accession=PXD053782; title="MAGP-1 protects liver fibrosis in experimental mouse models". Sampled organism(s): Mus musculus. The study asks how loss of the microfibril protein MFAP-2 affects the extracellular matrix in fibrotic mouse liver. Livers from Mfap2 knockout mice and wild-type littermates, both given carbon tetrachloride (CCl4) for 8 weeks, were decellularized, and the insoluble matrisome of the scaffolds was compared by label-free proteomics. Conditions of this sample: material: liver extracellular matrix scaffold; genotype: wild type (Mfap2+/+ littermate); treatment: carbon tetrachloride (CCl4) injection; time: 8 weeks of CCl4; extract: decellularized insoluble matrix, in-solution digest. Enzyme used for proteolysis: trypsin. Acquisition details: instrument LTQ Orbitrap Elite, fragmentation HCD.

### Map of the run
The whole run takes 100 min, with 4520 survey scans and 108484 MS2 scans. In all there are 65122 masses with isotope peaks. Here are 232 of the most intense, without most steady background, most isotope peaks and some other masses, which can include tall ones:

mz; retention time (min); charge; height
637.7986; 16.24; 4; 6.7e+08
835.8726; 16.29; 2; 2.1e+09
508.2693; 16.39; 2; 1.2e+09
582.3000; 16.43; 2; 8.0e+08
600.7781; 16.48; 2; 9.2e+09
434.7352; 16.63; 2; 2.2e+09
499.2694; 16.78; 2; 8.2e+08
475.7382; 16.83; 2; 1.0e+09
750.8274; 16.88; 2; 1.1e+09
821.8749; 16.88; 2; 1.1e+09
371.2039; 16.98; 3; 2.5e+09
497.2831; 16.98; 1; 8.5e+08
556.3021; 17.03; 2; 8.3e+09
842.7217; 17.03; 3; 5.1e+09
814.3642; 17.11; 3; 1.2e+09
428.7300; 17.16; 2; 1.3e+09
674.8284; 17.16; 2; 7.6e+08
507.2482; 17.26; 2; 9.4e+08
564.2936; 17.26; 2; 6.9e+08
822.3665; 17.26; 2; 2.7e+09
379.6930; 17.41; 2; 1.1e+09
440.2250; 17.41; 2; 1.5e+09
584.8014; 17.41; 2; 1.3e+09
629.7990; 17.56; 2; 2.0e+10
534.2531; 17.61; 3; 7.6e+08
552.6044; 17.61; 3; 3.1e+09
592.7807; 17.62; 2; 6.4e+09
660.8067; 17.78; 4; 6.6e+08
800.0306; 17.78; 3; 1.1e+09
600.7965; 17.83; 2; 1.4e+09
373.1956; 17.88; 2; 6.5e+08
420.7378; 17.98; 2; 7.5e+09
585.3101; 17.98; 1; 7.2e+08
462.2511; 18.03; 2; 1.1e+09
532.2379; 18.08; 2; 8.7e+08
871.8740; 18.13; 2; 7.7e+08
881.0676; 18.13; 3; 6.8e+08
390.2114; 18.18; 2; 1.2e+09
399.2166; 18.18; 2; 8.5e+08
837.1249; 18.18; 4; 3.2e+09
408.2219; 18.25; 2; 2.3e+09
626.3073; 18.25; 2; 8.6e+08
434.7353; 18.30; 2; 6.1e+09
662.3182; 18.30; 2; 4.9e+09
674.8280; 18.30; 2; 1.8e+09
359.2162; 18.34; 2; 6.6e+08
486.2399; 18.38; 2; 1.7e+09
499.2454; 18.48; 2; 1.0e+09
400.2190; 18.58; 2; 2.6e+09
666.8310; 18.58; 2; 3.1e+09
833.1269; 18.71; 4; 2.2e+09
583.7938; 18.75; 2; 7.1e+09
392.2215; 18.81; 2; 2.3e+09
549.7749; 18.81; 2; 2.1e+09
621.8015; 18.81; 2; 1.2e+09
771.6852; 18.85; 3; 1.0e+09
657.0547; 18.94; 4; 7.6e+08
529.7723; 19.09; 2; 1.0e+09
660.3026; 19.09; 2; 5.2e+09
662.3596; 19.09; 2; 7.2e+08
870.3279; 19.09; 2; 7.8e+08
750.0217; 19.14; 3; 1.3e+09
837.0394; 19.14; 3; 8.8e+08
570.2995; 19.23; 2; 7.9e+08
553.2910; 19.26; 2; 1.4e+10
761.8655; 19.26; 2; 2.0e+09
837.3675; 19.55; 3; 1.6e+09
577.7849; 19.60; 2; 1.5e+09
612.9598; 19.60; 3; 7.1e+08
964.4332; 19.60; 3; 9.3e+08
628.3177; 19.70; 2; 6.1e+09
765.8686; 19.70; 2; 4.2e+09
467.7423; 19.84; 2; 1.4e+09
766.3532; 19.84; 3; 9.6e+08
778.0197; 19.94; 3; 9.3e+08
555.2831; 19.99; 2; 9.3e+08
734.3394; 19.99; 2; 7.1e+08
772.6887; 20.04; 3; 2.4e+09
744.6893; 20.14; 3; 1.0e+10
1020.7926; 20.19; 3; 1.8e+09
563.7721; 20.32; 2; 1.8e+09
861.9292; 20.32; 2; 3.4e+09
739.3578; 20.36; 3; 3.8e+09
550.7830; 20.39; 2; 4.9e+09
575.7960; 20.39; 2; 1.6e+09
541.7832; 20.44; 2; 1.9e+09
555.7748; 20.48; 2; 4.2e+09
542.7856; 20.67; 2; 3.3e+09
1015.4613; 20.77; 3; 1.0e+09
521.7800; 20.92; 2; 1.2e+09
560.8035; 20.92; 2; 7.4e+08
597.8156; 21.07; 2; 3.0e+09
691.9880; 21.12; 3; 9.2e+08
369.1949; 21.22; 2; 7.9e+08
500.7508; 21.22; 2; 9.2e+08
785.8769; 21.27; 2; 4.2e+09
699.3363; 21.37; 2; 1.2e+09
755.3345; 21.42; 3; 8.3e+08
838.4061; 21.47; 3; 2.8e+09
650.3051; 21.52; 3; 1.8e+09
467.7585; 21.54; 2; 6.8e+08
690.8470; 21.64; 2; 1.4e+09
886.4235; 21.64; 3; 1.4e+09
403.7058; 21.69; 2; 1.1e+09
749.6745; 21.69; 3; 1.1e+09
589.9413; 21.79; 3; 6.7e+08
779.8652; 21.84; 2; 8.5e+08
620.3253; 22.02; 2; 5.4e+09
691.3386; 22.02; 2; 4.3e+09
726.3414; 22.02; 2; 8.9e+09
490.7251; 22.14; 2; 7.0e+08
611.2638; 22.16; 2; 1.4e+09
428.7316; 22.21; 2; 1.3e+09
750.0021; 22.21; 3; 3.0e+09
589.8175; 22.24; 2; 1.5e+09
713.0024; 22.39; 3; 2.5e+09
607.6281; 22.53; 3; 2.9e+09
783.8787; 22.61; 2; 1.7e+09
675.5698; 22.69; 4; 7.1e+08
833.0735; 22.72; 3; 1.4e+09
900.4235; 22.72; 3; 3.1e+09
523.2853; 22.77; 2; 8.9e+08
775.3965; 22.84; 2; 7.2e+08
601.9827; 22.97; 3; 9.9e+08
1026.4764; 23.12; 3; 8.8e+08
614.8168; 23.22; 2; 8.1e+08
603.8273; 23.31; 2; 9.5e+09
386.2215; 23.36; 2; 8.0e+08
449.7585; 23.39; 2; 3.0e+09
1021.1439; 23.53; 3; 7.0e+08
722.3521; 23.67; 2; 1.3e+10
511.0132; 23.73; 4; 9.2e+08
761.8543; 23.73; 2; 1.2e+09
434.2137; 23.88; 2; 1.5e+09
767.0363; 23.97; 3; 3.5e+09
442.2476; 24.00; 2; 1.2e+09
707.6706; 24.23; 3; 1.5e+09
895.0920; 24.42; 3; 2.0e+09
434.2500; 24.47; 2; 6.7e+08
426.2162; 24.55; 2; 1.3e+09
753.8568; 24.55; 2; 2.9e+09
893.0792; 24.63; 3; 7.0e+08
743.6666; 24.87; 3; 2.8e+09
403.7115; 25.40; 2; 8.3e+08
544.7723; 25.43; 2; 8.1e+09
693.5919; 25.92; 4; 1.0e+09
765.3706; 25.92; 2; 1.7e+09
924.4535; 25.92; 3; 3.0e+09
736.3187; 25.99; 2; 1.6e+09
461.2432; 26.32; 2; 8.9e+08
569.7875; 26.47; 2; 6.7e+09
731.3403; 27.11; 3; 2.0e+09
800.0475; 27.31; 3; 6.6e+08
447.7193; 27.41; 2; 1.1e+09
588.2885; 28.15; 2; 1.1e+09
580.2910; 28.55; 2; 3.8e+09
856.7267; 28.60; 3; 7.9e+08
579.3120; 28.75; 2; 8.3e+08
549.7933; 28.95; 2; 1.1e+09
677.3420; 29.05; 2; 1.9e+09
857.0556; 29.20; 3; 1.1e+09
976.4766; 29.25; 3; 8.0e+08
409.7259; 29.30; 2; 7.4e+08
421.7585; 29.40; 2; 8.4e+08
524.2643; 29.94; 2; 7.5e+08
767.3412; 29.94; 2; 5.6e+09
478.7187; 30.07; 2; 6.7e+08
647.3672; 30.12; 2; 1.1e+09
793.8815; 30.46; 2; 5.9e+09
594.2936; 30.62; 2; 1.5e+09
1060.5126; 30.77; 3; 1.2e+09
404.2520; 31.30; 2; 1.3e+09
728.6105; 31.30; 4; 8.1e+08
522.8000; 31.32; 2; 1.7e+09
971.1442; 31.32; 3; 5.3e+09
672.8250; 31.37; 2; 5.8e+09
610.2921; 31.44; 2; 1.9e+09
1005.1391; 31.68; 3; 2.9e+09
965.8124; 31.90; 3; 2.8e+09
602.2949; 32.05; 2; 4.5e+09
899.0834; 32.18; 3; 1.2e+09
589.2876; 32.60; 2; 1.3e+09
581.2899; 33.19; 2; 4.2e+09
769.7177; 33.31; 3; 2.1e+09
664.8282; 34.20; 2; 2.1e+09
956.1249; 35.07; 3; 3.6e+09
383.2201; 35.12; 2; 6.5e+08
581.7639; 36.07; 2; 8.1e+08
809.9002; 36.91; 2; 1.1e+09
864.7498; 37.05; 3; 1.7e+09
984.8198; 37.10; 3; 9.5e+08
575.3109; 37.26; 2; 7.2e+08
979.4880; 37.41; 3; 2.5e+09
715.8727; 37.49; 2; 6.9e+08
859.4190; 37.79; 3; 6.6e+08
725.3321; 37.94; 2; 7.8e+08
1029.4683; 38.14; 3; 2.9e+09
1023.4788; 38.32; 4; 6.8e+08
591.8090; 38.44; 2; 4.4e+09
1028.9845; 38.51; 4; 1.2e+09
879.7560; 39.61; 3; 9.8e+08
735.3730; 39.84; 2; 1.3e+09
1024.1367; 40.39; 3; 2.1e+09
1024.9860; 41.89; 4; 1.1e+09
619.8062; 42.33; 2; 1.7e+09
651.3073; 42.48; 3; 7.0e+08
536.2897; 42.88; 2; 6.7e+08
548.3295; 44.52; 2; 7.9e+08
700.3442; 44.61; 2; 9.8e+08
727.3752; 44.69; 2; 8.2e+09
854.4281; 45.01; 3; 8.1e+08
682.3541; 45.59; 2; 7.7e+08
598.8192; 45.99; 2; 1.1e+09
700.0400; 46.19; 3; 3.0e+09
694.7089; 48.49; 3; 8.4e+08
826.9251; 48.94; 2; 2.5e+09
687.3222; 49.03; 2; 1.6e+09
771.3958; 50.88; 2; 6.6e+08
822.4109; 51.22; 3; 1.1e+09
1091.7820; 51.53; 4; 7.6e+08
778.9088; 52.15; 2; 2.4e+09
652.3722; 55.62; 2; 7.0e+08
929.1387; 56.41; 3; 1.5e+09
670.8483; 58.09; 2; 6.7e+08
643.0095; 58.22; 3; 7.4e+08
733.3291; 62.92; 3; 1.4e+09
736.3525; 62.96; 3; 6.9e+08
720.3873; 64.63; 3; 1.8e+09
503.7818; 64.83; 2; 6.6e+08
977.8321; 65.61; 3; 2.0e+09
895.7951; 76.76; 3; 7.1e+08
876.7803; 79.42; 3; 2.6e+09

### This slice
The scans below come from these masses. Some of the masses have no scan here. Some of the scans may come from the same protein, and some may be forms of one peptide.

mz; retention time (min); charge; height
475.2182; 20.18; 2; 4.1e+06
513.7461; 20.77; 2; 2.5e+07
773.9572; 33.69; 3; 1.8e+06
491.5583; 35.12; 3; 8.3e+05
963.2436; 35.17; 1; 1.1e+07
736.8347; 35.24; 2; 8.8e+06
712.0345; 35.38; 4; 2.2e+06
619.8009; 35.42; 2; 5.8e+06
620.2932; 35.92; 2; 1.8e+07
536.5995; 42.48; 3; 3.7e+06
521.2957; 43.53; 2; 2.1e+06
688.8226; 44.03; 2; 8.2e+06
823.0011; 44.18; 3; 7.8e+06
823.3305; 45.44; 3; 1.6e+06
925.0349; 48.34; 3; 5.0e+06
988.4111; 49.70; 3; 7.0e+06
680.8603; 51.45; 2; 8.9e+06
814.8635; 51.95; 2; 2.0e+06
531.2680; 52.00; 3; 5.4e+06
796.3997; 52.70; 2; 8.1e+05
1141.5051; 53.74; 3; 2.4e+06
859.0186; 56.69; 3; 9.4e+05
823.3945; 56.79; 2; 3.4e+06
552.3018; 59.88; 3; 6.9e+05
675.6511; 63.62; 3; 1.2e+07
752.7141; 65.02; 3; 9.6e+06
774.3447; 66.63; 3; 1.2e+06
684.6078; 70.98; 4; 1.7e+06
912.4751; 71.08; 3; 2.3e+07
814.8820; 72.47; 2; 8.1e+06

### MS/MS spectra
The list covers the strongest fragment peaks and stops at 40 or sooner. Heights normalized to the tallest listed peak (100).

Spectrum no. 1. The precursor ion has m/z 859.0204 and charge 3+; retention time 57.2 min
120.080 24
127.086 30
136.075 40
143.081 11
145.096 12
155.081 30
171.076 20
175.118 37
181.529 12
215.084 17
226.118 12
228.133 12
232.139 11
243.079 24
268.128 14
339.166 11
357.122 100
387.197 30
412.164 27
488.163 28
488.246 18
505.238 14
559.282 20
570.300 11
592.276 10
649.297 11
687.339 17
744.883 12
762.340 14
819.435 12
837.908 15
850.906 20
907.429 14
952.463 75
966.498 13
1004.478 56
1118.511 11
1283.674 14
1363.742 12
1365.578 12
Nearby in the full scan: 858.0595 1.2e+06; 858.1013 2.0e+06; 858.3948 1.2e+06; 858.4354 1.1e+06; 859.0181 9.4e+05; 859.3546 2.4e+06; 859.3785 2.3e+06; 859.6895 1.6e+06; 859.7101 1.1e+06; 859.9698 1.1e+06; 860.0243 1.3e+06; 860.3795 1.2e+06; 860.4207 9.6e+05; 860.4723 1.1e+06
Candidates:
1. C(+39.99)VNMIGTYQC(+57.02)SC(+57.02)NPGYQATPDR	0.75
Peak annotations: {"175.12": "y1", "387.20": "y3", "488.25": "y4", "559.28": "y5", "687.34": "y6", "907.43": "y8", "1004.48": "y9", "1118.51": "y10", "1365.58": "y12", "243.08": "b2", "357.12": "b3", "488.16": "b4", "215.08": "a2", "127.09": "int(PG-CO)", "155.08": "int(PG)", "136.08": "Imm-Y"}

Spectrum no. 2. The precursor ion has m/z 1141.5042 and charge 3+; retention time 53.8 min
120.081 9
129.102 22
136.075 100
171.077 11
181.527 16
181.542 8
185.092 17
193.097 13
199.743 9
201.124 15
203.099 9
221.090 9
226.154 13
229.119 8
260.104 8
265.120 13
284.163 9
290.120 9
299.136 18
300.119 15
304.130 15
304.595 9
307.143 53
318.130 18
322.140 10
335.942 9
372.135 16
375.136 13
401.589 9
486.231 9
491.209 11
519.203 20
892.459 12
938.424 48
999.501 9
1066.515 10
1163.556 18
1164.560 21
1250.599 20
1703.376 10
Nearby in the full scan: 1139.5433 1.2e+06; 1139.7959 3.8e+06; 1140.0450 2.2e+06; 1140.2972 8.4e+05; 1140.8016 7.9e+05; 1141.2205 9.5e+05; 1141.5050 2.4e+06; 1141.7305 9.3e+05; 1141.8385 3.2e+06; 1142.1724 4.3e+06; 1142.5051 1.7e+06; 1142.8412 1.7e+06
Candidates:
1. VGYTTDISGTAC(+57.02)VDLDEC(+57.02)SQSPKPC(+57.02)NFIC(+57.02)K	0.60
Peak annotations: {"307.14": "y2", "938.42": "y7", "1163.56": "y9", "1250.60": "y10", "1066.52": "b11", "290.12": "y2-NH3", "129.10": "a2", "185.09": "int(SP)", "193.10": "int(GY-CO)", "201.12": "int(IS)", "221.09": "int(GY)", "226.15": "int(PK)", "229.12": "int(DI)", "260.10": "int(C(+57.02)V)", "265.12": "int(YT)", "300.12": "int(TTD-H2O)", "304.13": "int(GYT-H2O)", "318.13": "int(TTD)", "322.14": "int(GYT)", "372.14": "int(PC(+57.02)N)", "375.14": "int(C(+57.02)VD)", "519.20": "int(PC(+57.02)NF)", "120.08": "Imm-F", "136.08": "Imm-Y", "1164.56": "y9 isotope"}

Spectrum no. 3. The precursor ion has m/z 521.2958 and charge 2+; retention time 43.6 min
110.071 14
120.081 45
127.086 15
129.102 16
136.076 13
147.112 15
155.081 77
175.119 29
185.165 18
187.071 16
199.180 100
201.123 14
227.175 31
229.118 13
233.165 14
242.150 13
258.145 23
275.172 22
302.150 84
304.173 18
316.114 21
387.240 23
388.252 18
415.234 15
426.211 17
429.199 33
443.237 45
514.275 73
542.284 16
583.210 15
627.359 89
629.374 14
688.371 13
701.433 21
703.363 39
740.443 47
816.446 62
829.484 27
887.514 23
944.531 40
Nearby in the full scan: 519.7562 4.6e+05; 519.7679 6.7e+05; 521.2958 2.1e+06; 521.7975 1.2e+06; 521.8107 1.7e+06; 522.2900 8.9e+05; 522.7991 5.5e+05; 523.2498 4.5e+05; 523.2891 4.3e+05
Candidates:
1. PGFILAPNGR	0.99
Peak annotations: {"175.12": "y1", "443.24": "y4", "514.28": "y5", "627.36": "y6", "740.44": "y7", "887.51": "y8", "944.53": "y9", "155.08": "b2", "302.15": "b3", "415.23": "b4", "426.21": "y4-NH3", "127.09": "a2", "387.24": "a4", "199.18": "int(IL-CO)", "227.18": "int(IL)", "120.08": "Imm-F"}

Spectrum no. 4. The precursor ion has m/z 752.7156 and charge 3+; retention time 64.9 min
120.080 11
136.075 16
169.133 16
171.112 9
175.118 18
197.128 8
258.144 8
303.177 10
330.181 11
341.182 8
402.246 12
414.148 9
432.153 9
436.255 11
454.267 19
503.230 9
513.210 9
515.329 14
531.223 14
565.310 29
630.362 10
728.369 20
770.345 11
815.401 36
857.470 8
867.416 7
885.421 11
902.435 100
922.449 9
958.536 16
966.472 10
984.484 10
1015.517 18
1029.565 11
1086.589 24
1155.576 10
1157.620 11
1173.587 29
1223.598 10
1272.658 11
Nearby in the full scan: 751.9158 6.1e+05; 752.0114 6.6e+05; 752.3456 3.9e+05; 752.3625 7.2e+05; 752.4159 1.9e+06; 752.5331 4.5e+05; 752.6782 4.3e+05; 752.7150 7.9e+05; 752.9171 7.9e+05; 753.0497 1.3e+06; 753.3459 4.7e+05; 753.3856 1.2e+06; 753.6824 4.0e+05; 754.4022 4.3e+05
Candidates:
1. LGSPVPSC(+57.02)SVVGTISSYYVQR	0.99
Peak annotations: {"175.12": "y1", "303.18": "y2", "402.25": "y3", "565.31": "y4", "728.37": "y5", "815.40": "y6", "902.44": "y7", "1015.52": "y8", "1173.59": "y10", "1272.66": "y11", "171.11": "b2", "258.14": "b3", "454.27": "b5", "885.42": "b9", "984.48": "b10", "1155.58": "y10-H2O", "436.26": "b5-H2O", "966.47": "b10-H2O", "1223.60": "b13-H2O", "169.13": "int(PV-CO)", "197.13": "int(PV)", "341.18": "int(GSPV)", "432.15": "int(PSC(+57.02)S)", "531.22": "int(PSC(+57.02)SV)", "136.08": "Imm-Y"}

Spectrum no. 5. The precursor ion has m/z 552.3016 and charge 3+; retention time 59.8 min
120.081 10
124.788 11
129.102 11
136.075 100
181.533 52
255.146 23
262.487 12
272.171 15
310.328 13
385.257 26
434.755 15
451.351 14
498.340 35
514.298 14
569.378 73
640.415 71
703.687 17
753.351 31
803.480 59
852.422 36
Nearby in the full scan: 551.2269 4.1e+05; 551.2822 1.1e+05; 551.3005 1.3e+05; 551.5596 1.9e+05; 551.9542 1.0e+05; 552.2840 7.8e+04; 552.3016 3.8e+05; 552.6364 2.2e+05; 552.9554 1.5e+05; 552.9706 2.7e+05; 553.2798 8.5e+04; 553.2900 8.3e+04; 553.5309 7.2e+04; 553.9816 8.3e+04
Candidates:
1. TPNPGASQVYAALLPR	0.90
Peak annotations: {"272.17": "y2", "385.26": "y3", "498.34": "y4", "569.38": "y5", "640.42": "y6", "803.48": "y7", "753.35": "b8", "852.42": "b9", "255.15": "y2-NH3", "136.08": "Imm-Y"}

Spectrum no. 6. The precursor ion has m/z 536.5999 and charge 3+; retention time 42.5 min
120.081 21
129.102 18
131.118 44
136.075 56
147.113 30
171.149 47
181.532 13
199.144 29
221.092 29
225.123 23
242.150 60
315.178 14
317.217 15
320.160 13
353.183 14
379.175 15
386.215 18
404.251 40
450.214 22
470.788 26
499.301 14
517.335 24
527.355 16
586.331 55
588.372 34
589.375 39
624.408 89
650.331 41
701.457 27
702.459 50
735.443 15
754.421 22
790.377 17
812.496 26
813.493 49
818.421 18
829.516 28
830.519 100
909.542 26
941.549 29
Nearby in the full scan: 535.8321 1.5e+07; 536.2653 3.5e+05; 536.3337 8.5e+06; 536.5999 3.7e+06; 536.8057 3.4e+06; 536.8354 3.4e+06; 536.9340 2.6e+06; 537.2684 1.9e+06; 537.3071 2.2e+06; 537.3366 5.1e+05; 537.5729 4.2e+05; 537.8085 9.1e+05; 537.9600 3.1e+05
Candidates:
1. VVAFSGDNPASLAGM(+15.99)R	0.90
Peak annotations: {"379.18": "y3", "450.21": "y4", "650.33": "y6", "818.42": "y8", "199.14": "b2", "790.38": "b8", "315.18": "y3-CH4SO", "386.22": "y4-CH4SO", "499.30": "y5-CH4SO", "586.33": "y6-CH4SO", "754.42": "y8-CH4SO", "171.15": "a2", "120.08": "Imm-F"}
Probably mixed in: IQQLAISGLK (2+), giving y1 147.11, b2 242.15, y3 317.22, y4 404.25, y5 517.34, y6 588.37, y7 701.46, y8 829.52

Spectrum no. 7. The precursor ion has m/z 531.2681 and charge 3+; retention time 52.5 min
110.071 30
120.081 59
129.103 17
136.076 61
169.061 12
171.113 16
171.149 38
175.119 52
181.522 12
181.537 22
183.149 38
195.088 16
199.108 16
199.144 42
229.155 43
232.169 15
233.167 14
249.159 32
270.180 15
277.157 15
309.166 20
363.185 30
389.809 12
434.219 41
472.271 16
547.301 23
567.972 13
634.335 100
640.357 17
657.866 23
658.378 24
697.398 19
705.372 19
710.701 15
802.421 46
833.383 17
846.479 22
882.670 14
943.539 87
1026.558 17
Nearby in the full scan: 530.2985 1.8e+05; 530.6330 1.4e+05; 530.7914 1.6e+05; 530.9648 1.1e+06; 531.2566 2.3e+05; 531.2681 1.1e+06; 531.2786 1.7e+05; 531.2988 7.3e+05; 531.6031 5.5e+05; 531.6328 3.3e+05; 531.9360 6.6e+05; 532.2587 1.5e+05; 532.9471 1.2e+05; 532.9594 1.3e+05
Against scan 6, the neutral mass is about 16.00 Da lighter. Shared peaks include that scan's b2. Moved by the same mass: scan 6's y3 to 363.19, y4 to 434.22, y6 to 634.34, y8 to 802.42.
Candidates:
1. VVAFSGDNPASLAGMR	0.99
Peak annotations: {"175.12": "y1", "363.19": "y3", "434.22": "y4", "547.30": "y5", "634.34": "y6", "705.37": "y7", "802.42": "y8", "199.14": "b2", "270.18": "b3", "171.15": "a2", "171.11": "int(VA)", "120.08": "Imm-F"}

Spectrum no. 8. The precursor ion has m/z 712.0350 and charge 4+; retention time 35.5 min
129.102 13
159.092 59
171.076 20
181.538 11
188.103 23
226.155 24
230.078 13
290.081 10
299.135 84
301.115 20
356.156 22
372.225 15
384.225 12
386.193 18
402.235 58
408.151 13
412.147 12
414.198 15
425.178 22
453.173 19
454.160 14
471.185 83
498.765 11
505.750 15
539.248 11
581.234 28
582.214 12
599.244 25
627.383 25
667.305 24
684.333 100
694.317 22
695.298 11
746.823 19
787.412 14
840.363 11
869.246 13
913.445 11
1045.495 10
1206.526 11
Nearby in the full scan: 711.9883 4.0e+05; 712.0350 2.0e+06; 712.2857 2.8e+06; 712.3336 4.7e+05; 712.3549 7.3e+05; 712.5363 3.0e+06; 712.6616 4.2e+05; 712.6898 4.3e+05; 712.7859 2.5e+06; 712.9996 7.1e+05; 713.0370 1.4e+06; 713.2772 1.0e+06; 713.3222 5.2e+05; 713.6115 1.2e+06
Candidates:
1. MDAC(+57.02)C(+57.02)C(+57.02)AVGAAWGTEC(+57.02)EEC(+57.02)PKPGTK	0.90
Peak annotations: {"402.24": "y4", "627.38": "y6", "787.41": "y7", "1045.50": "y9", "746.82": "y13²⁺", "869.25": "b7", "129.10": "y1-H2O", "384.23": "y4-H2O", "159.09": "Imm-W"}

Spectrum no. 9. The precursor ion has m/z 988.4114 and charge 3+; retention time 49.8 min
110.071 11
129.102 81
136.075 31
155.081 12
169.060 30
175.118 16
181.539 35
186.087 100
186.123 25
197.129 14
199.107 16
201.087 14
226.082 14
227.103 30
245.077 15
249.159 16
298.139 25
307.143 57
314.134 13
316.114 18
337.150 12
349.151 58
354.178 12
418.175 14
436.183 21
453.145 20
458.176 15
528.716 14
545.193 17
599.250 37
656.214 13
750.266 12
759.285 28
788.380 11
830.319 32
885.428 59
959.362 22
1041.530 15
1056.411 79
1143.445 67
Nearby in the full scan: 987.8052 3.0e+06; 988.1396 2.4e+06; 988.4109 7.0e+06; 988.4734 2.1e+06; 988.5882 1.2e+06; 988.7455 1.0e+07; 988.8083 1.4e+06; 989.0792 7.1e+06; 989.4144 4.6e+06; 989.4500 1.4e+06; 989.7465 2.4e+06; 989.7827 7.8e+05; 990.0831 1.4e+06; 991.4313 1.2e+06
Candidates:
1. GQYLSVDAEAEDDENALSPEAC(+57.02)YEC(+57.02)K	0.90
Peak annotations: {"307.14": "y2", "436.18": "y3", "599.25": "y4", "759.29": "y5", "830.32": "y6", "959.36": "y7", "1056.41": "y8", "528.72": "y8²⁺", "1143.45": "y9", "186.09": "b2", "349.15": "b3", "129.10": "y1-H2O", "418.18": "y3-H2O", "169.06": "b2-NH3", "199.11": "int(PE-CO)", "201.09": "int(AE)", "227.10": "int(PE)", "245.08": "int(ED)", "298.14": "int(PEA)", "314.13": "int(SPE)", "316.11": "int(DAE)", "453.15": "int(C(+57.02)YE)", "136.08": "Imm-Y"}

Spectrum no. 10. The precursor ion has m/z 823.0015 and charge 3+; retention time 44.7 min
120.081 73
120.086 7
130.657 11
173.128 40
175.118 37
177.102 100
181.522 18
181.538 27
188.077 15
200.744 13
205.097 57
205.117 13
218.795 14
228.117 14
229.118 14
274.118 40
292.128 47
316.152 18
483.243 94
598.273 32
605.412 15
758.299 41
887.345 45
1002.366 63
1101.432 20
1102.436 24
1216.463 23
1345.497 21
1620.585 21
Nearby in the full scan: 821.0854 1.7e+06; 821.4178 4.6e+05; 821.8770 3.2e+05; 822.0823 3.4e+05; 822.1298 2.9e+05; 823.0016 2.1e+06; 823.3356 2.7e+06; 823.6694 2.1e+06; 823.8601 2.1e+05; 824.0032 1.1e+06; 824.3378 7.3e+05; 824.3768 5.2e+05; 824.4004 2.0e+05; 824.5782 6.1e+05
Candidates:
1. GFSLDASGLNC(+57.02)EDVDEC(+57.02)DGNHR	0.99
Peak annotations: {"175.12": "y1", "483.24": "y4", "598.27": "y5", "758.30": "y6", "887.35": "y7", "1002.37": "y8", "1101.43": "y9", "1216.46": "y10", "1345.50": "y11", "205.10": "b2", "292.13": "b3", "274.12": "b3-H2O", "177.10": "a2", "229.12": "int(LD)", "316.15": "int(SLD)", "120.08": "Imm-F", "1102.44": "y9 isotope"}

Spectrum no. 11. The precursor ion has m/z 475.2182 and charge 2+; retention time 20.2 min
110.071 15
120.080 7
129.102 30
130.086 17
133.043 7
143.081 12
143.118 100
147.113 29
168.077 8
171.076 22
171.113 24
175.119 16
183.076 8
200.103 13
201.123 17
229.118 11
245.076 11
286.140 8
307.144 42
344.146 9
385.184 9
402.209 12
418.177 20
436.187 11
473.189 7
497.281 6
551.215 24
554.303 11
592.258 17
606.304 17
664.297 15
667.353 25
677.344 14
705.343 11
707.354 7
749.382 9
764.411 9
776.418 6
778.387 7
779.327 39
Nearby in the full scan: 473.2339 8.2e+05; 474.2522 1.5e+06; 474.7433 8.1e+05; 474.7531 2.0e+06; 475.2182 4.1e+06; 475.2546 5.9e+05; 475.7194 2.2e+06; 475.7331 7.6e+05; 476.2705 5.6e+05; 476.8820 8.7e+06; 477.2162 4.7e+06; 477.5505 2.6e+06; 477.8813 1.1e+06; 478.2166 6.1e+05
Candidates:
1. AVDIDEC(+57.02)K	0.99
Peak annotations: {"147.11": "y1", "307.14": "y2", "436.19": "y3", "551.22": "y4", "664.30": "y5", "779.33": "y6", "171.11": "b2", "286.14": "b3", "129.10": "y1-H2O", "130.09": "y1-NH3", "418.18": "y3-H2O", "143.12": "a2", "201.12": "int(DI-CO)", "229.12": "int(DI)", "245.08": "int(DE)", "344.15": "int(DID)", "473.19": "int(DIDE)", "133.04": "Imm-C(cam)"}

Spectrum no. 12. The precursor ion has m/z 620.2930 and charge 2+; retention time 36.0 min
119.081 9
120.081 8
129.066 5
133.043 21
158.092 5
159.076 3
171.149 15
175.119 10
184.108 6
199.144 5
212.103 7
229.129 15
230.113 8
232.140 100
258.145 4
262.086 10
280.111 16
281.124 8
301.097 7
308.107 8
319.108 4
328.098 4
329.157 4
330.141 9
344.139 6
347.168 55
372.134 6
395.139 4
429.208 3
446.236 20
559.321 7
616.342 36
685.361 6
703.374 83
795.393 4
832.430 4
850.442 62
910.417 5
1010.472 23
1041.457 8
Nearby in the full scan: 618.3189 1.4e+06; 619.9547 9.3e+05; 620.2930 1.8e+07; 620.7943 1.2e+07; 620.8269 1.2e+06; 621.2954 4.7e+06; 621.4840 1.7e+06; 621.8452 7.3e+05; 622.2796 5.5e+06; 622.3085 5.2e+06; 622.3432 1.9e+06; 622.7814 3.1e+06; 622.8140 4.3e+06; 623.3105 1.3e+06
Candidates:
1. AGTC(+57.02)FSGLVN(+0.98)GR	0.99
Peak annotations: {"175.12": "y1", "232.14": "y2", "347.17": "y3", "446.24": "y4", "559.32": "y5", "616.34": "y6", "703.37": "y7", "850.44": "y8", "1010.47": "y9", "129.07": "b2", "230.11": "b3", "158.09": "y1-NH3", "329.16": "y3-H2O", "330.14": "y3-NH3", "429.21": "y4-NH3", "685.36": "y7-H2O", "832.43": "y8-H2O", "212.10": "b3-H2O", "372.13": "b4-H2O", "159.08": "int(GT)", "258.15": "int(SGL)", "262.09": "int(TC(+57.02))", "280.11": "int(C(+57.02)F-CO)", "301.10": "int(GTC(+57.02)-H2O)", "308.11": "int(C(+57.02)F)", "319.11": "int(GTC(+57.02))", "395.14": "int(C(+57.02)FS)", "120.08": "Imm-F", "133.04": "Imm-C(cam)"}

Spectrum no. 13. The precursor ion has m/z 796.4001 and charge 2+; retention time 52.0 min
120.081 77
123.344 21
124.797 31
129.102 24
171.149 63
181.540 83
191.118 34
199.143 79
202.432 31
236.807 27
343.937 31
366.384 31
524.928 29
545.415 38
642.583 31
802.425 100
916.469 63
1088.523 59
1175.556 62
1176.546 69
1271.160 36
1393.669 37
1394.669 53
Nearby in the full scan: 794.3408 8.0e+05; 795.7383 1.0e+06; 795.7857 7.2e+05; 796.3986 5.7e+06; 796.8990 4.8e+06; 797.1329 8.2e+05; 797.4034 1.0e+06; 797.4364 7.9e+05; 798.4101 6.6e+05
Candidates:
1. VVAFSGDNPASLAGMR	0.90
Peak annotations: {"802.43": "y8", "916.47": "y9", "1088.52": "y11", "1175.56": "y12", "1393.67": "y14", "199.14": "b2", "171.15": "a2", "120.08": "Imm-F", "1394.67": "y14 isotope"}

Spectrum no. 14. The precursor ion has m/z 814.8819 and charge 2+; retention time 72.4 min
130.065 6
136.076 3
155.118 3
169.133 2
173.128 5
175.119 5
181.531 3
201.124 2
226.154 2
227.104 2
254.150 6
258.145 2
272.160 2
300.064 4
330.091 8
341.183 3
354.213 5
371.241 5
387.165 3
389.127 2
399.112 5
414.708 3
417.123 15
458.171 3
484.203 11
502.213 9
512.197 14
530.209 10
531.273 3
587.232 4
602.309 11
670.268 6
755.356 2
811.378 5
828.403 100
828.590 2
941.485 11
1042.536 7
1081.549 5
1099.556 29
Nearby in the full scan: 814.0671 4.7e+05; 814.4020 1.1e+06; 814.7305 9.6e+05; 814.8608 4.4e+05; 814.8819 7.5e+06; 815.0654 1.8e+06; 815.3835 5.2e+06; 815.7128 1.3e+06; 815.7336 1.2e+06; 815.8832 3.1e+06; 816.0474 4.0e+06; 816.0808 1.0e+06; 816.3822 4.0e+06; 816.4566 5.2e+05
Candidates:
1. C(+39.99)WSIGTIPEAC(+57.02)PVR	0.75
Peak annotations: {"175.12": "y1", "371.24": "y3", "531.27": "y4", "602.31": "y5", "828.40": "y7", "414.71": "y7²⁺", "941.49": "y8", "1042.54": "y9", "1099.56": "y10", "330.09": "b2", "417.12": "b3", "530.21": "b4", "587.23": "b5", "354.21": "y3-NH3", "811.38": "y7-NH3", "1081.55": "y10-H2O", "399.11": "b3-H2O", "512.20": "b4-H2O", "670.27": "b6-H2O", "389.13": "a3", "502.21": "a4", "173.13": "int(SI-CO)", "201.12": "int(SI)", "227.10": "int(PE)", "254.15": "int(IGT-H2O)", "258.15": "int(SIG)", "272.16": "int(IGT)", "458.17": "int(PEAC(+57.02))"}

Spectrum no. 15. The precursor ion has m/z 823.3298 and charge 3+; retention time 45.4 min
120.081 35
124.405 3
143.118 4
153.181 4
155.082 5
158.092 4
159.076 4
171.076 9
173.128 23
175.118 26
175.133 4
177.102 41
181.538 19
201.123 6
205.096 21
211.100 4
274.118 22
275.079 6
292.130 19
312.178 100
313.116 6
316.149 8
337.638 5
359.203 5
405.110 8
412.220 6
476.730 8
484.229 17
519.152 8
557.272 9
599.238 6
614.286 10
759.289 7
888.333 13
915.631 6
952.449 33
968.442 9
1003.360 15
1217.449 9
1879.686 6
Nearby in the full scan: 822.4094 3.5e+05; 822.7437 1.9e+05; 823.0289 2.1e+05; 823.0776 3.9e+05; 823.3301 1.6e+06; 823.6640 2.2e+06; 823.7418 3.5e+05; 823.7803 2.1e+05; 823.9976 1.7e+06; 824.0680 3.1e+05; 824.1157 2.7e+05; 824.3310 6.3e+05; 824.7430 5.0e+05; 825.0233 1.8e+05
Relative to scan 10, the neutral mass is about 0.98 Da heavier. Shared peaks include that scan's b2, b3 and y1. Shifted by that mass: scan 10's y4 to 484.23, y6 to 759.29, y7 to 888.33, y8 to 1003.36, y10 to 1217.45.
Candidates:
1. GFSLDASGLNC(+57.02)EDVDEC(+57.02)DGN(+0.98)HR	0.90
Peak annotations: {"175.12": "y1", "312.18": "y2", "484.23": "y4", "759.29": "y6", "888.33": "y7", "1003.36": "y8", "1217.45": "y10", "205.10": "b2", "292.13": "b3", "158.09": "y1-NH3", "274.12": "b3-H2O", "177.10": "a2", "159.08": "int(AS)", "173.13": "int(SL-CO)", "201.12": "int(SL)", "316.15": "int(SLD)", "405.11": "int(C(+57.02)ED)", "519.15": "int(NC(+57.02)ED)", "120.08": "Imm-F"}

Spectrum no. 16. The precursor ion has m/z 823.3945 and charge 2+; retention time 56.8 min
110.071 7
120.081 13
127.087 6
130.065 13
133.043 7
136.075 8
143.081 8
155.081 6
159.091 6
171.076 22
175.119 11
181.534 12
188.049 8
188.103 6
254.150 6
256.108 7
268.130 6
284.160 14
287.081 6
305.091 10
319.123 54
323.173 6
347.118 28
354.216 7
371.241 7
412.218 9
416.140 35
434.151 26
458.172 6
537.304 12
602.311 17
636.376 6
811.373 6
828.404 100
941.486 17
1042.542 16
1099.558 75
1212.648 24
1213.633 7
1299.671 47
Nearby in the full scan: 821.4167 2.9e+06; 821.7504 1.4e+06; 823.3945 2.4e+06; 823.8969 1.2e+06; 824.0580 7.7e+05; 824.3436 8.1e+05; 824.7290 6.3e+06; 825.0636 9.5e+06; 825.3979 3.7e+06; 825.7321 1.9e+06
Candidates:
1. C(+57.02)WSIGTIPEAC(+57.02)PVR	0.99
Peak annotations: {"175.12": "y1", "371.24": "y3", "602.31": "y5", "828.40": "y7", "941.49": "y8", "1042.54": "y9", "1099.56": "y10", "1212.65": "y11", "1299.67": "y12", "347.12": "b2", "434.15": "b3", "354.22": "y3-NH3", "811.37": "y7-NH3", "416.14": "b3-H2O", "133.04": "a1", "319.12": "a2", "458.17": "int(PEAC(+57.02))", "159.09": "Imm-W"}

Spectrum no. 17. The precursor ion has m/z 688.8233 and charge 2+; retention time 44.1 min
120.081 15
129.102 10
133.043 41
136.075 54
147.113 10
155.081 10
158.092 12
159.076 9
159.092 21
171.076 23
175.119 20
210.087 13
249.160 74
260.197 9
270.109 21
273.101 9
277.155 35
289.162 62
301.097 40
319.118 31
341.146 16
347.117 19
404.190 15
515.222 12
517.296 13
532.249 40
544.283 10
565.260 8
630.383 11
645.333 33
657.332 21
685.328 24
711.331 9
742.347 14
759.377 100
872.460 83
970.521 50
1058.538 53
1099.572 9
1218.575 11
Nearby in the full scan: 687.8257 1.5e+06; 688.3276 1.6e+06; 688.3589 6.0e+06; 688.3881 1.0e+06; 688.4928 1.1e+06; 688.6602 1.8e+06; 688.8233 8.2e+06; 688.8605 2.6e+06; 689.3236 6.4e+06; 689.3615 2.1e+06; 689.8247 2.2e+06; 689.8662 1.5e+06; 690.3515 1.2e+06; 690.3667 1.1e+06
Candidates:
1. GTC(+57.02)WLNIQDNR	0.99
Peak annotations: {"175.12": "y1", "289.16": "y2", "404.19": "y3", "532.25": "y4", "645.33": "y5", "759.38": "y6", "872.46": "y7", "1058.54": "y8", "1218.58": "y9", "159.08": "b2", "158.09": "y1-NH3", "515.22": "y4-NH3", "742.35": "y6-NH3", "301.10": "b3-H2O", "347.12": "int(C(+57.02)W)", "133.04": "Imm-C(cam)", "159.09": "Imm-W"}
Probably mixed in: LYEPDQLQELK (2+), giving y1 147.11, y2 260.20, b2 277.16, y4 517.30, y5 630.38, y8 970.52, y9 1099.57

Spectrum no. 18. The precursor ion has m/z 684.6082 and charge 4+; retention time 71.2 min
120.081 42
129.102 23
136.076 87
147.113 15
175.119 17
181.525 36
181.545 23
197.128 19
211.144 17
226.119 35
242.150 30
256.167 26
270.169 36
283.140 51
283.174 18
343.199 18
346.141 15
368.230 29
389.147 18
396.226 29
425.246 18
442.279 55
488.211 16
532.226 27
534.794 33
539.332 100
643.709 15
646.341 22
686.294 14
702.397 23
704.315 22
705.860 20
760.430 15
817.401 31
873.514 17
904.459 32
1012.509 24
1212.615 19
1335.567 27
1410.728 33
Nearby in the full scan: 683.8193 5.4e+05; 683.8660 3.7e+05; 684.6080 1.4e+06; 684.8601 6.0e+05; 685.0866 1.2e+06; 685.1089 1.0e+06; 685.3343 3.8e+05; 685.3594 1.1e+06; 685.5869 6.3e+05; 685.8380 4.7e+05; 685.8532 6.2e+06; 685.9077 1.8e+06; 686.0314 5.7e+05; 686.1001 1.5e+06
Candidates:
1. ISDTN(+0.98)ITAIPQGLPTSLTEVHLDGNK	0.55
Peak annotations: {"147.11": "y1", "1012.51": "y9", "1410.73": "y13", "532.23": "b5", "817.40": "b8", "1212.62": "b12", "129.10": "y1-H2O"}

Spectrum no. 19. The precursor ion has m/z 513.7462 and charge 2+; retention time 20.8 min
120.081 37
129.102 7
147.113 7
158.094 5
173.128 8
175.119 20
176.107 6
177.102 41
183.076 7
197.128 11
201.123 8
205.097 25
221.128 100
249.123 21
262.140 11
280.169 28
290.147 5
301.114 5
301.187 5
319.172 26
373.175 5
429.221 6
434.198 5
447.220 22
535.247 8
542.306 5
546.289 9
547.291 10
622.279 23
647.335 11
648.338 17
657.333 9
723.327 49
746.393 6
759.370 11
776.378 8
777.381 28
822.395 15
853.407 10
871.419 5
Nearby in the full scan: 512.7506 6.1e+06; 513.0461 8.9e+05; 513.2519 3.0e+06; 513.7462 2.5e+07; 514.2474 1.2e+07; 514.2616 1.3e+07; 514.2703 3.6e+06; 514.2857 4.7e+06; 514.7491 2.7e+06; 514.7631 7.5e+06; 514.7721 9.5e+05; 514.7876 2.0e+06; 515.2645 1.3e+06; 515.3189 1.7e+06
Candidates:
1. GFVTSTDGSR	0.99
Peak annotations: {"175.12": "y1", "319.17": "y3", "434.20": "y4", "535.25": "y5", "622.28": "y6", "723.33": "y7", "822.40": "y8", "205.10": "b2", "158.09": "y1-NH3", "177.10": "a2", "120.08": "Imm-F"}
Probably mixed in: TFETVGQDK (2+), giving y1 147.11, b2 249.12, y2 262.14, y4 447.22, y5 546.29, y6 647.34, y7 776.38

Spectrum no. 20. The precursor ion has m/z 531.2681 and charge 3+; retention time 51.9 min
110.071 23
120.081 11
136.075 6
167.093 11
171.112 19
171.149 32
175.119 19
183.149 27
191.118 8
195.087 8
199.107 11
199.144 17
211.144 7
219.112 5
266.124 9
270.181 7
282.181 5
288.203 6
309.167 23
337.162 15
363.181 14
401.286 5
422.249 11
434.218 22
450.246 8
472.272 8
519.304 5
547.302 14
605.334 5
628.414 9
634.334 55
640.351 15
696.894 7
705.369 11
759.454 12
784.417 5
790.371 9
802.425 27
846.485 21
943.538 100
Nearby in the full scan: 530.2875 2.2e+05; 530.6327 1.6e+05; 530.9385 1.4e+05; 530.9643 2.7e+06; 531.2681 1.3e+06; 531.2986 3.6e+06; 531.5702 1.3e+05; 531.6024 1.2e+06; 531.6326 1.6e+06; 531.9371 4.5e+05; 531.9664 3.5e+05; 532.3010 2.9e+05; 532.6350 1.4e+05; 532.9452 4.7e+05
The same precursor as scan 7. Shared peaks include that scan's b3, y1, y3, y4, y5, y6, y7 and y8.
Candidates:
1. VVAFSGDNPASLAGMR	0.99
Peak annotations: {"175.12": "y1", "363.18": "y3", "434.22": "y4", "547.30": "y5", "634.33": "y6", "705.37": "y7", "802.43": "y8", "199.14": "b2", "270.18": "b3", "790.37": "b8", "784.42": "y8-H2O", "171.15": "a2", "120.08": "Imm-F"}

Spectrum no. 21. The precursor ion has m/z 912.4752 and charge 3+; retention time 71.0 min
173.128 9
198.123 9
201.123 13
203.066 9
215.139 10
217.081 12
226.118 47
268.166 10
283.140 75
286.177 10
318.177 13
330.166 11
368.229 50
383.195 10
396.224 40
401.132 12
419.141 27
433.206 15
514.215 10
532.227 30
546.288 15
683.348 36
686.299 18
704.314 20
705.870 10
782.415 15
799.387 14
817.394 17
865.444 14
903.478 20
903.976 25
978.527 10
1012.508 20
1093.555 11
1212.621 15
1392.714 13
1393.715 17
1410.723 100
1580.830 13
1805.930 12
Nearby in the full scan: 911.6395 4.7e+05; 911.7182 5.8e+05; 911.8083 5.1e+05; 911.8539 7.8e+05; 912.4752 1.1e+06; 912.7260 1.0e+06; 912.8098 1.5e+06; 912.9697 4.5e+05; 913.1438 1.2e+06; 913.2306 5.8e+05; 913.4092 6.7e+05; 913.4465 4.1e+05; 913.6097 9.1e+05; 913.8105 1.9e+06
Candidates:
1. ISDTN(+0.98)ITAIPQGLPTSLTEVHLDGNK	0.95
Peak annotations: {"318.18": "y3", "433.21": "y4", "546.29": "y5", "683.35": "y6", "782.42": "y7", "1012.51": "y9", "1410.72": "y13", "705.87": "y13²⁺", "1580.83": "y15", "1805.93": "y17", "903.48": "y17²⁺", "201.12": "b2", "532.23": "b5", "817.39": "b8", "1212.62": "b12", "383.20": "y7-NH3²⁺", "1392.71": "y13-H2O", "514.22": "b5-H2O", "799.39": "b8-H2O", "173.13": "a2", "198.12": "int(PQ-CO)", "203.07": "int(SD)", "215.14": "int(IT)", "217.08": "int(DT)", "226.12": "int(PQ)", "268.17": "int(GLP)", "283.14": "int(PQG)", "286.18": "int(ITA)", "330.17": "int(TN(+0.98)I)", "396.22": "int(IPQG)", "419.14": "int(SDTN(+0.98))", "903.98": "y17²⁺ isotope", "1393.72": "y13-H2O isotope"}

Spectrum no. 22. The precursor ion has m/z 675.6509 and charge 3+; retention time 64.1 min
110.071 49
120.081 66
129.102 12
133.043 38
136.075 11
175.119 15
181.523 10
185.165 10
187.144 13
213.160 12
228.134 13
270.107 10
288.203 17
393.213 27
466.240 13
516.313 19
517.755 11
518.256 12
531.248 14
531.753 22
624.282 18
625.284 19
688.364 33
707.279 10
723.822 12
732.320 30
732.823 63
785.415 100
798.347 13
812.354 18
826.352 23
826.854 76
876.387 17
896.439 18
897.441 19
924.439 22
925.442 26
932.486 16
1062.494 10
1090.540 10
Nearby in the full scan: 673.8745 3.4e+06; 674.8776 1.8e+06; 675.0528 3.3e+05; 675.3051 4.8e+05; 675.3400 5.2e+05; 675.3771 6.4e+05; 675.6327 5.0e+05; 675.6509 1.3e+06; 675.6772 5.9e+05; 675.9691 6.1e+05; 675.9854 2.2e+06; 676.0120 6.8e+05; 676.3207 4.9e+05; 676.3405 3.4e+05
Candidates:
1. FNAENMEVSAFPGDVEIR	0.90
Peak annotations: {"175.12": "y1", "288.20": "y2", "516.31": "y4", "688.36": "y6", "785.42": "y7", "393.21": "y7²⁺", "932.49": "y8", "1090.54": "y10", "707.28": "b6", "270.11": "int(PGD)", "120.08": "Imm-F"}

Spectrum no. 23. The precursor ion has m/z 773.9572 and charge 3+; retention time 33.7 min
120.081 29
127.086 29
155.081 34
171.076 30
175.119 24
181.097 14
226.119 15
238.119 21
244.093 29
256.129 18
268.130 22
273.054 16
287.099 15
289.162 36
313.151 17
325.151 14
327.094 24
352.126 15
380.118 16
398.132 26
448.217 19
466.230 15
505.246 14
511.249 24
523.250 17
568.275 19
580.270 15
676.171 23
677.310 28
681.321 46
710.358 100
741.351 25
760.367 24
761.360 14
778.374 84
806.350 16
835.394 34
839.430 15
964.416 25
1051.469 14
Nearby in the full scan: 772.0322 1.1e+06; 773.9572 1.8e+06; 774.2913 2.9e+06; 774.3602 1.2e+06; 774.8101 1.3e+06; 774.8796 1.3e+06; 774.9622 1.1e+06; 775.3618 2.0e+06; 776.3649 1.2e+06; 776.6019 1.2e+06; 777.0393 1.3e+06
Candidates:
1. C(+39.99)EC(+57.02)NEGFQSSSSGTEC(+57.02)LDNR	0.40
Peak annotations: {"175.12": "y1", "289.16": "y2", "677.31": "y5", "806.35": "y6", "964.42": "y8", "273.05": "b2", "676.17": "b5", "120.08": "Imm-F"}

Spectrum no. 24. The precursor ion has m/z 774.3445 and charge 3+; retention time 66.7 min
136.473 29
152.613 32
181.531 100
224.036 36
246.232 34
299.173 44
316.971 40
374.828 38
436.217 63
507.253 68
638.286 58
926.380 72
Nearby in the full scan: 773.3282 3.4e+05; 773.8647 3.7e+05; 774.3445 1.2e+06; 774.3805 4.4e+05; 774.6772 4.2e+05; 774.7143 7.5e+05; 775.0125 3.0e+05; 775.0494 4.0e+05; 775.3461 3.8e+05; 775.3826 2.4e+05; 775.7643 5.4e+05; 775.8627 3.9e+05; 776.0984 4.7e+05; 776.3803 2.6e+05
Candidates:
1. QGLC(+57.02)FAEVLQTM(+15.99)C(+57.02)QMASSSR selected as M+1	0.90
Peak annotations: {"436.22": "y4", "507.25": "y5", "638.29": "y6", "926.38": "y8", "299.17": "b3"}

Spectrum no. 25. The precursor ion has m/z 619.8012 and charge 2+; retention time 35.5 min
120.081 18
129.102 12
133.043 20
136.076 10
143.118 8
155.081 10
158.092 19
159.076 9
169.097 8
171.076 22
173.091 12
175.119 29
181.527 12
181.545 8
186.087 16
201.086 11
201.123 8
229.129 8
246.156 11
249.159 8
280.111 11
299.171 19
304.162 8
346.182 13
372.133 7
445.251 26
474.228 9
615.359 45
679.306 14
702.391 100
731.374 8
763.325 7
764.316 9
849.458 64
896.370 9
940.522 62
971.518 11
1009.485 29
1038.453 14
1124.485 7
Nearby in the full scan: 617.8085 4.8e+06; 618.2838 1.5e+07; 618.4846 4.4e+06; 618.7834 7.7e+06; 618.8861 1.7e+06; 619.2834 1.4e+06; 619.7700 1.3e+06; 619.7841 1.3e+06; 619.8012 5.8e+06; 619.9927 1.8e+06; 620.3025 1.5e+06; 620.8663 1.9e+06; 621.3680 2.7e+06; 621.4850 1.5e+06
Relative to scan 12, the neutral mass is about 0.98 Da lighter. Recurring here: that scan's y1. Moved by the same mass: that scan's y3 to 346.18, y4 to 445.25, y6 to 615.36, y7 to 702.39, y8 to 849.46.
Candidates:
1. AGTC(+57.02)FSGLVNGR	0.99
Peak annotations: {"175.12": "y1", "346.18": "y3", "445.25": "y4", "615.36": "y6", "702.39": "y7", "849.46": "y8", "1009.49": "y9", "158.09": "y1-NH3", "372.13": "b4-H2O", "159.08": "int(GT)", "120.08": "Imm-F", "133.04": "Imm-C(cam)"}

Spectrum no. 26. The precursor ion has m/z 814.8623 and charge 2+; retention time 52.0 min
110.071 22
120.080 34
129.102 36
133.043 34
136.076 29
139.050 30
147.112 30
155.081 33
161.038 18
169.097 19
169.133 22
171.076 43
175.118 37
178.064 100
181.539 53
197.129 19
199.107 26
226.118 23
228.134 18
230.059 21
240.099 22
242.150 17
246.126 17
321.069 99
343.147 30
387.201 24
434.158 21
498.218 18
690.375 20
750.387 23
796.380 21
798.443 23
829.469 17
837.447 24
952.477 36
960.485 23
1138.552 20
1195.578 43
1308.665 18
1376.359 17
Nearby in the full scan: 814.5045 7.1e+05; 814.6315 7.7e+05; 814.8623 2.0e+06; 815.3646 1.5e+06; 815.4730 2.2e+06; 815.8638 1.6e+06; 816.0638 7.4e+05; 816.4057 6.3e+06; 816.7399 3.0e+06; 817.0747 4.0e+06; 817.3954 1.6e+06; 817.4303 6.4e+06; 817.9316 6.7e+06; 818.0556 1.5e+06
Candidates:
1. C(+57.02)C(+57.02)LGWDFSTQQVK	0.99
Peak annotations: {"147.11": "y1", "690.38": "y6", "837.45": "y7", "952.48": "y8", "1138.55": "y9", "1195.58": "y10", "1308.67": "y11", "321.07": "b2", "434.16": "b3", "129.10": "y1-H2O", "133.04": "a1", "120.08": "Imm-F"}

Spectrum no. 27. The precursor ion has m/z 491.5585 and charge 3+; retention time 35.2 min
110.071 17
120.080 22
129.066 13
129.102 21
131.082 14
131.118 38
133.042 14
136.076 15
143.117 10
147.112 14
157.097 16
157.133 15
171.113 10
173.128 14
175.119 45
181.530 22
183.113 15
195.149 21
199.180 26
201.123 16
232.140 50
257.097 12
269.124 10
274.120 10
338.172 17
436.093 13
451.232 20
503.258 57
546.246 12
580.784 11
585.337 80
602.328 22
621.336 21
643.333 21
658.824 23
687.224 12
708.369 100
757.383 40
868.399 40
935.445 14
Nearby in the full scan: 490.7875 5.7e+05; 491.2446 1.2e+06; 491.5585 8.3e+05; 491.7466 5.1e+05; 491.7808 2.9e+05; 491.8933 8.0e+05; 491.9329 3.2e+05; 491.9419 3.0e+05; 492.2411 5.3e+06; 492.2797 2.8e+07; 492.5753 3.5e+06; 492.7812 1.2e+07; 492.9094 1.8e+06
Candidates:
1. C(+57.02)DC(+57.02)PPGLAVGVDGR	0.90
Peak annotations: {"175.12": "y1", "232.14": "y2", "503.26": "y5", "602.33": "y6", "436.09": "b3", "687.22": "b6", "133.04": "a1"}
Probably mixed in: LC(+57.02)SGLFER (2+), giving b2 274.12, y3 451.23, y5 621.34, y6 708.37, y7 868.40

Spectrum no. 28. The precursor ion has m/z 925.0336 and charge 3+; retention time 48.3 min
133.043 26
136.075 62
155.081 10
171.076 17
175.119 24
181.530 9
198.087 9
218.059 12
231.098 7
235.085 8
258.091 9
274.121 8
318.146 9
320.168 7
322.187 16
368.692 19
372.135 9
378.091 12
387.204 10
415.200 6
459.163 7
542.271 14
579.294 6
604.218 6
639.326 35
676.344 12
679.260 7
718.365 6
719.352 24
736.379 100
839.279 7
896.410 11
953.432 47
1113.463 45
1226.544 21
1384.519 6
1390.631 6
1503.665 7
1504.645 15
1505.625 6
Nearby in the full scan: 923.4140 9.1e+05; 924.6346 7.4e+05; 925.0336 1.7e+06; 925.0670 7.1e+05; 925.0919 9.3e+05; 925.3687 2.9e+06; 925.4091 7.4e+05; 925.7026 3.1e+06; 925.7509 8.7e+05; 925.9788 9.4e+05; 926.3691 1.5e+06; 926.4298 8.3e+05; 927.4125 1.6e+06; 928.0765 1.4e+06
Candidates:
1. NPC(+57.02)SYGC(+57.02)SNTEGGYLC(+57.02)GC(+57.02)PPGYFR	0.99
Peak annotations: {"175.12": "y1", "322.19": "y2", "542.27": "y4", "639.33": "y5", "320.17": "y5²⁺", "736.38": "y6", "368.69": "y6²⁺", "896.41": "y7", "953.43": "y8", "1113.46": "y9", "1226.54": "y10", "1503.67": "y13", "372.14": "b3", "459.16": "b4", "679.26": "b6", "839.28": "b7", "719.35": "y6-NH3", "604.22": "b5-H2O", "155.08": "int(PG)", "218.06": "int(GC(+57.02))", "231.10": "int(TE)", "258.09": "int(PC(+57.02))", "274.12": "int(LC(+57.02))", "318.15": "int(PGY)", "378.09": "int(C(+57.02)GC(+57.02))", "415.20": "int(PPGY)", "133.04": "Imm-C(cam)", "136.08": "Imm-Y"}

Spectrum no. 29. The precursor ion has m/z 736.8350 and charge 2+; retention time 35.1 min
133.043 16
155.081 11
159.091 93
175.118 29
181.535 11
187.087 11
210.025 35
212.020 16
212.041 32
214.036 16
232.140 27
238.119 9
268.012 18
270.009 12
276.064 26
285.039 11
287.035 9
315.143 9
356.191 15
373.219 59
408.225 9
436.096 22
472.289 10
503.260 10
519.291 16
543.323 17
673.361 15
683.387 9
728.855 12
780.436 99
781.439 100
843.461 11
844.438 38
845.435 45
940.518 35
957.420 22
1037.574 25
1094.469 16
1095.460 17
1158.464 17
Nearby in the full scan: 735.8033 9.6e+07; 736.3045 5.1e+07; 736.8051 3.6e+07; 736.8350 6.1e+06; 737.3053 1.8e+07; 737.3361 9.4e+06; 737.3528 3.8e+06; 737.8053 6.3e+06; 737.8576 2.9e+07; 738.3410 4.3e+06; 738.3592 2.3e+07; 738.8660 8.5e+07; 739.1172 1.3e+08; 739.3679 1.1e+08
Same neutral mass as scan 27, at another charge and at about the same time. Recurring here: scan 27's b3, y1, y2 and y5.
Candidates:
1. C(+57.02)DC(+57.02)PPGLAVGVDGR	0.99
Peak annotations: {"175.12": "y1", "232.14": "y2", "503.26": "y5", "673.36": "y7", "843.46": "y9", "940.52": "y10", "1037.57": "y11", "519.29": "y11²⁺", "276.06": "b2", "436.10": "b3", "133.04": "a1"}

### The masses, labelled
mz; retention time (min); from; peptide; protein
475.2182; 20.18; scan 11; AVDIDEC(+57.02)K; Fbn2
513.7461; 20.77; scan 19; GFVTSTDGSR; Fbn2
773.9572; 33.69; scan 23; C(+39.99)EC(+57.02)NEGFQSSSSGTEC(+57.02)LDNR (only a guess); Fbn2, if the peptide is right
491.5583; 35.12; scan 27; C(+57.02)DC(+57.02)PPGLAVGVDGR; Fbn2
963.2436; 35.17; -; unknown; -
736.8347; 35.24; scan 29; C(+57.02)DC(+57.02)PPGLAVGVDGR; Fbn2
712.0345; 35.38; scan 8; MDAC(+57.02)C(+57.02)C(+57.02)AVGAAWGTEC(+57.02)EEC(+57.02)PKPGTK; Fbn2
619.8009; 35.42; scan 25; AGTC(+57.02)FSGLVNGR; Fbn2
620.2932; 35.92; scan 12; AGTC(+57.02)FSGLVN(+0.98)GR; Fbn2
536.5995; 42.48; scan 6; VVAFSGDNPASLAGM(+15.99)R; Xylb
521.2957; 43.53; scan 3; PGFILAPNGR; Fbn2
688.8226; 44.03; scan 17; GTC(+57.02)WLNIQDNR; Fbn2
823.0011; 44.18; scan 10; GFSLDASGLNC(+57.02)EDVDEC(+57.02)DGNHR; Fbn2
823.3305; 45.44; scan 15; GFSLDASGLNC(+57.02)EDVDEC(+57.02)DGN(+0.98)HR; Fbn2
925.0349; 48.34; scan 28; NPC(+57.02)SYGC(+57.02)SNTEGGYLC(+57.02)GC(+57.02)PPGYFR; Fbn2
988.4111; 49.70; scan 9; GQYLSVDAEAEDDENALSPEAC(+57.02)YEC(+57.02)K; Fbn2
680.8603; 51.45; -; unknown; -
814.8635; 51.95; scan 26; C(+57.02)C(+57.02)LGWDFSTQQVK; Xylb
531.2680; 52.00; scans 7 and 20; VVAFSGDNPASLAGMR; Xylb
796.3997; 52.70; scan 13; VVAFSGDNPASLAGMR; Xylb
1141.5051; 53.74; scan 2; VGYTTDISGTAC(+57.02)VDLDEC(+57.02)SQSPKPC(+57.02)NFIC(+57.02)K (uncertain); Fbn2, if the peptide is right
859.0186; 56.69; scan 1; C(+39.99)VNMIGTYQC(+57.02)SC(+57.02)NPGYQATPDR (uncertain); Fbn2, if the peptide is right
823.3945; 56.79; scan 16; C(+57.02)WSIGTIPEAC(+57.02)PVR; Fbn2
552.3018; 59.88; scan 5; TPNPGASQVYAALLPR; Xylb
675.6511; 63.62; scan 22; FNAENMEVSAFPGDVEIR; Xylb
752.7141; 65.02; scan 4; LGSPVPSC(+57.02)SVVGTISSYYVQR; Xylb
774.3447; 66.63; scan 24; QGLC(+57.02)FAEVLQTM(+15.99)C(+57.02)QMASSSR selected as M+1; Fbn2
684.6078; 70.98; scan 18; ISDTN(+0.98)ITAIPQGLPTSLTEVHLDGNK (uncertain); Dcn, if the peptide is right
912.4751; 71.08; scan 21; ISDTN(+0.98)ITAIPQGLPTSLTEVHLDGNK; Dcn
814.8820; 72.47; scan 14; C(+39.99)WSIGTIPEAC(+57.02)PVR (uncertain); Fbn2, if the peptide is right

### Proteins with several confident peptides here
- Scans 3, 8, 9, 10, 11, 12, 15, 16, 17, 19, 24, 25, 27, 28 and 29: 12 peptides of Fibrillin-2 (Fbn2, Q61555). These scans cover residues 348-357, 363-374, 395-408, 638-647, 675-688, 889-899, 1015-1039, 1799-1806, 2376-2395, 2595-2616, 2697-2720 and 2735-2760 of its 2907 residues. Scans 1, 2, 14 and 23 may belong here too.
- Scans 4, 5, 6, 7, 13, 20, 22 and 26: 5 peptides of Xylulose kinase (Xylb, Q3TNA1). These scans cover residues 24-36, 260-280, 289-304, 407-424 and 519-534 of its 551 residues.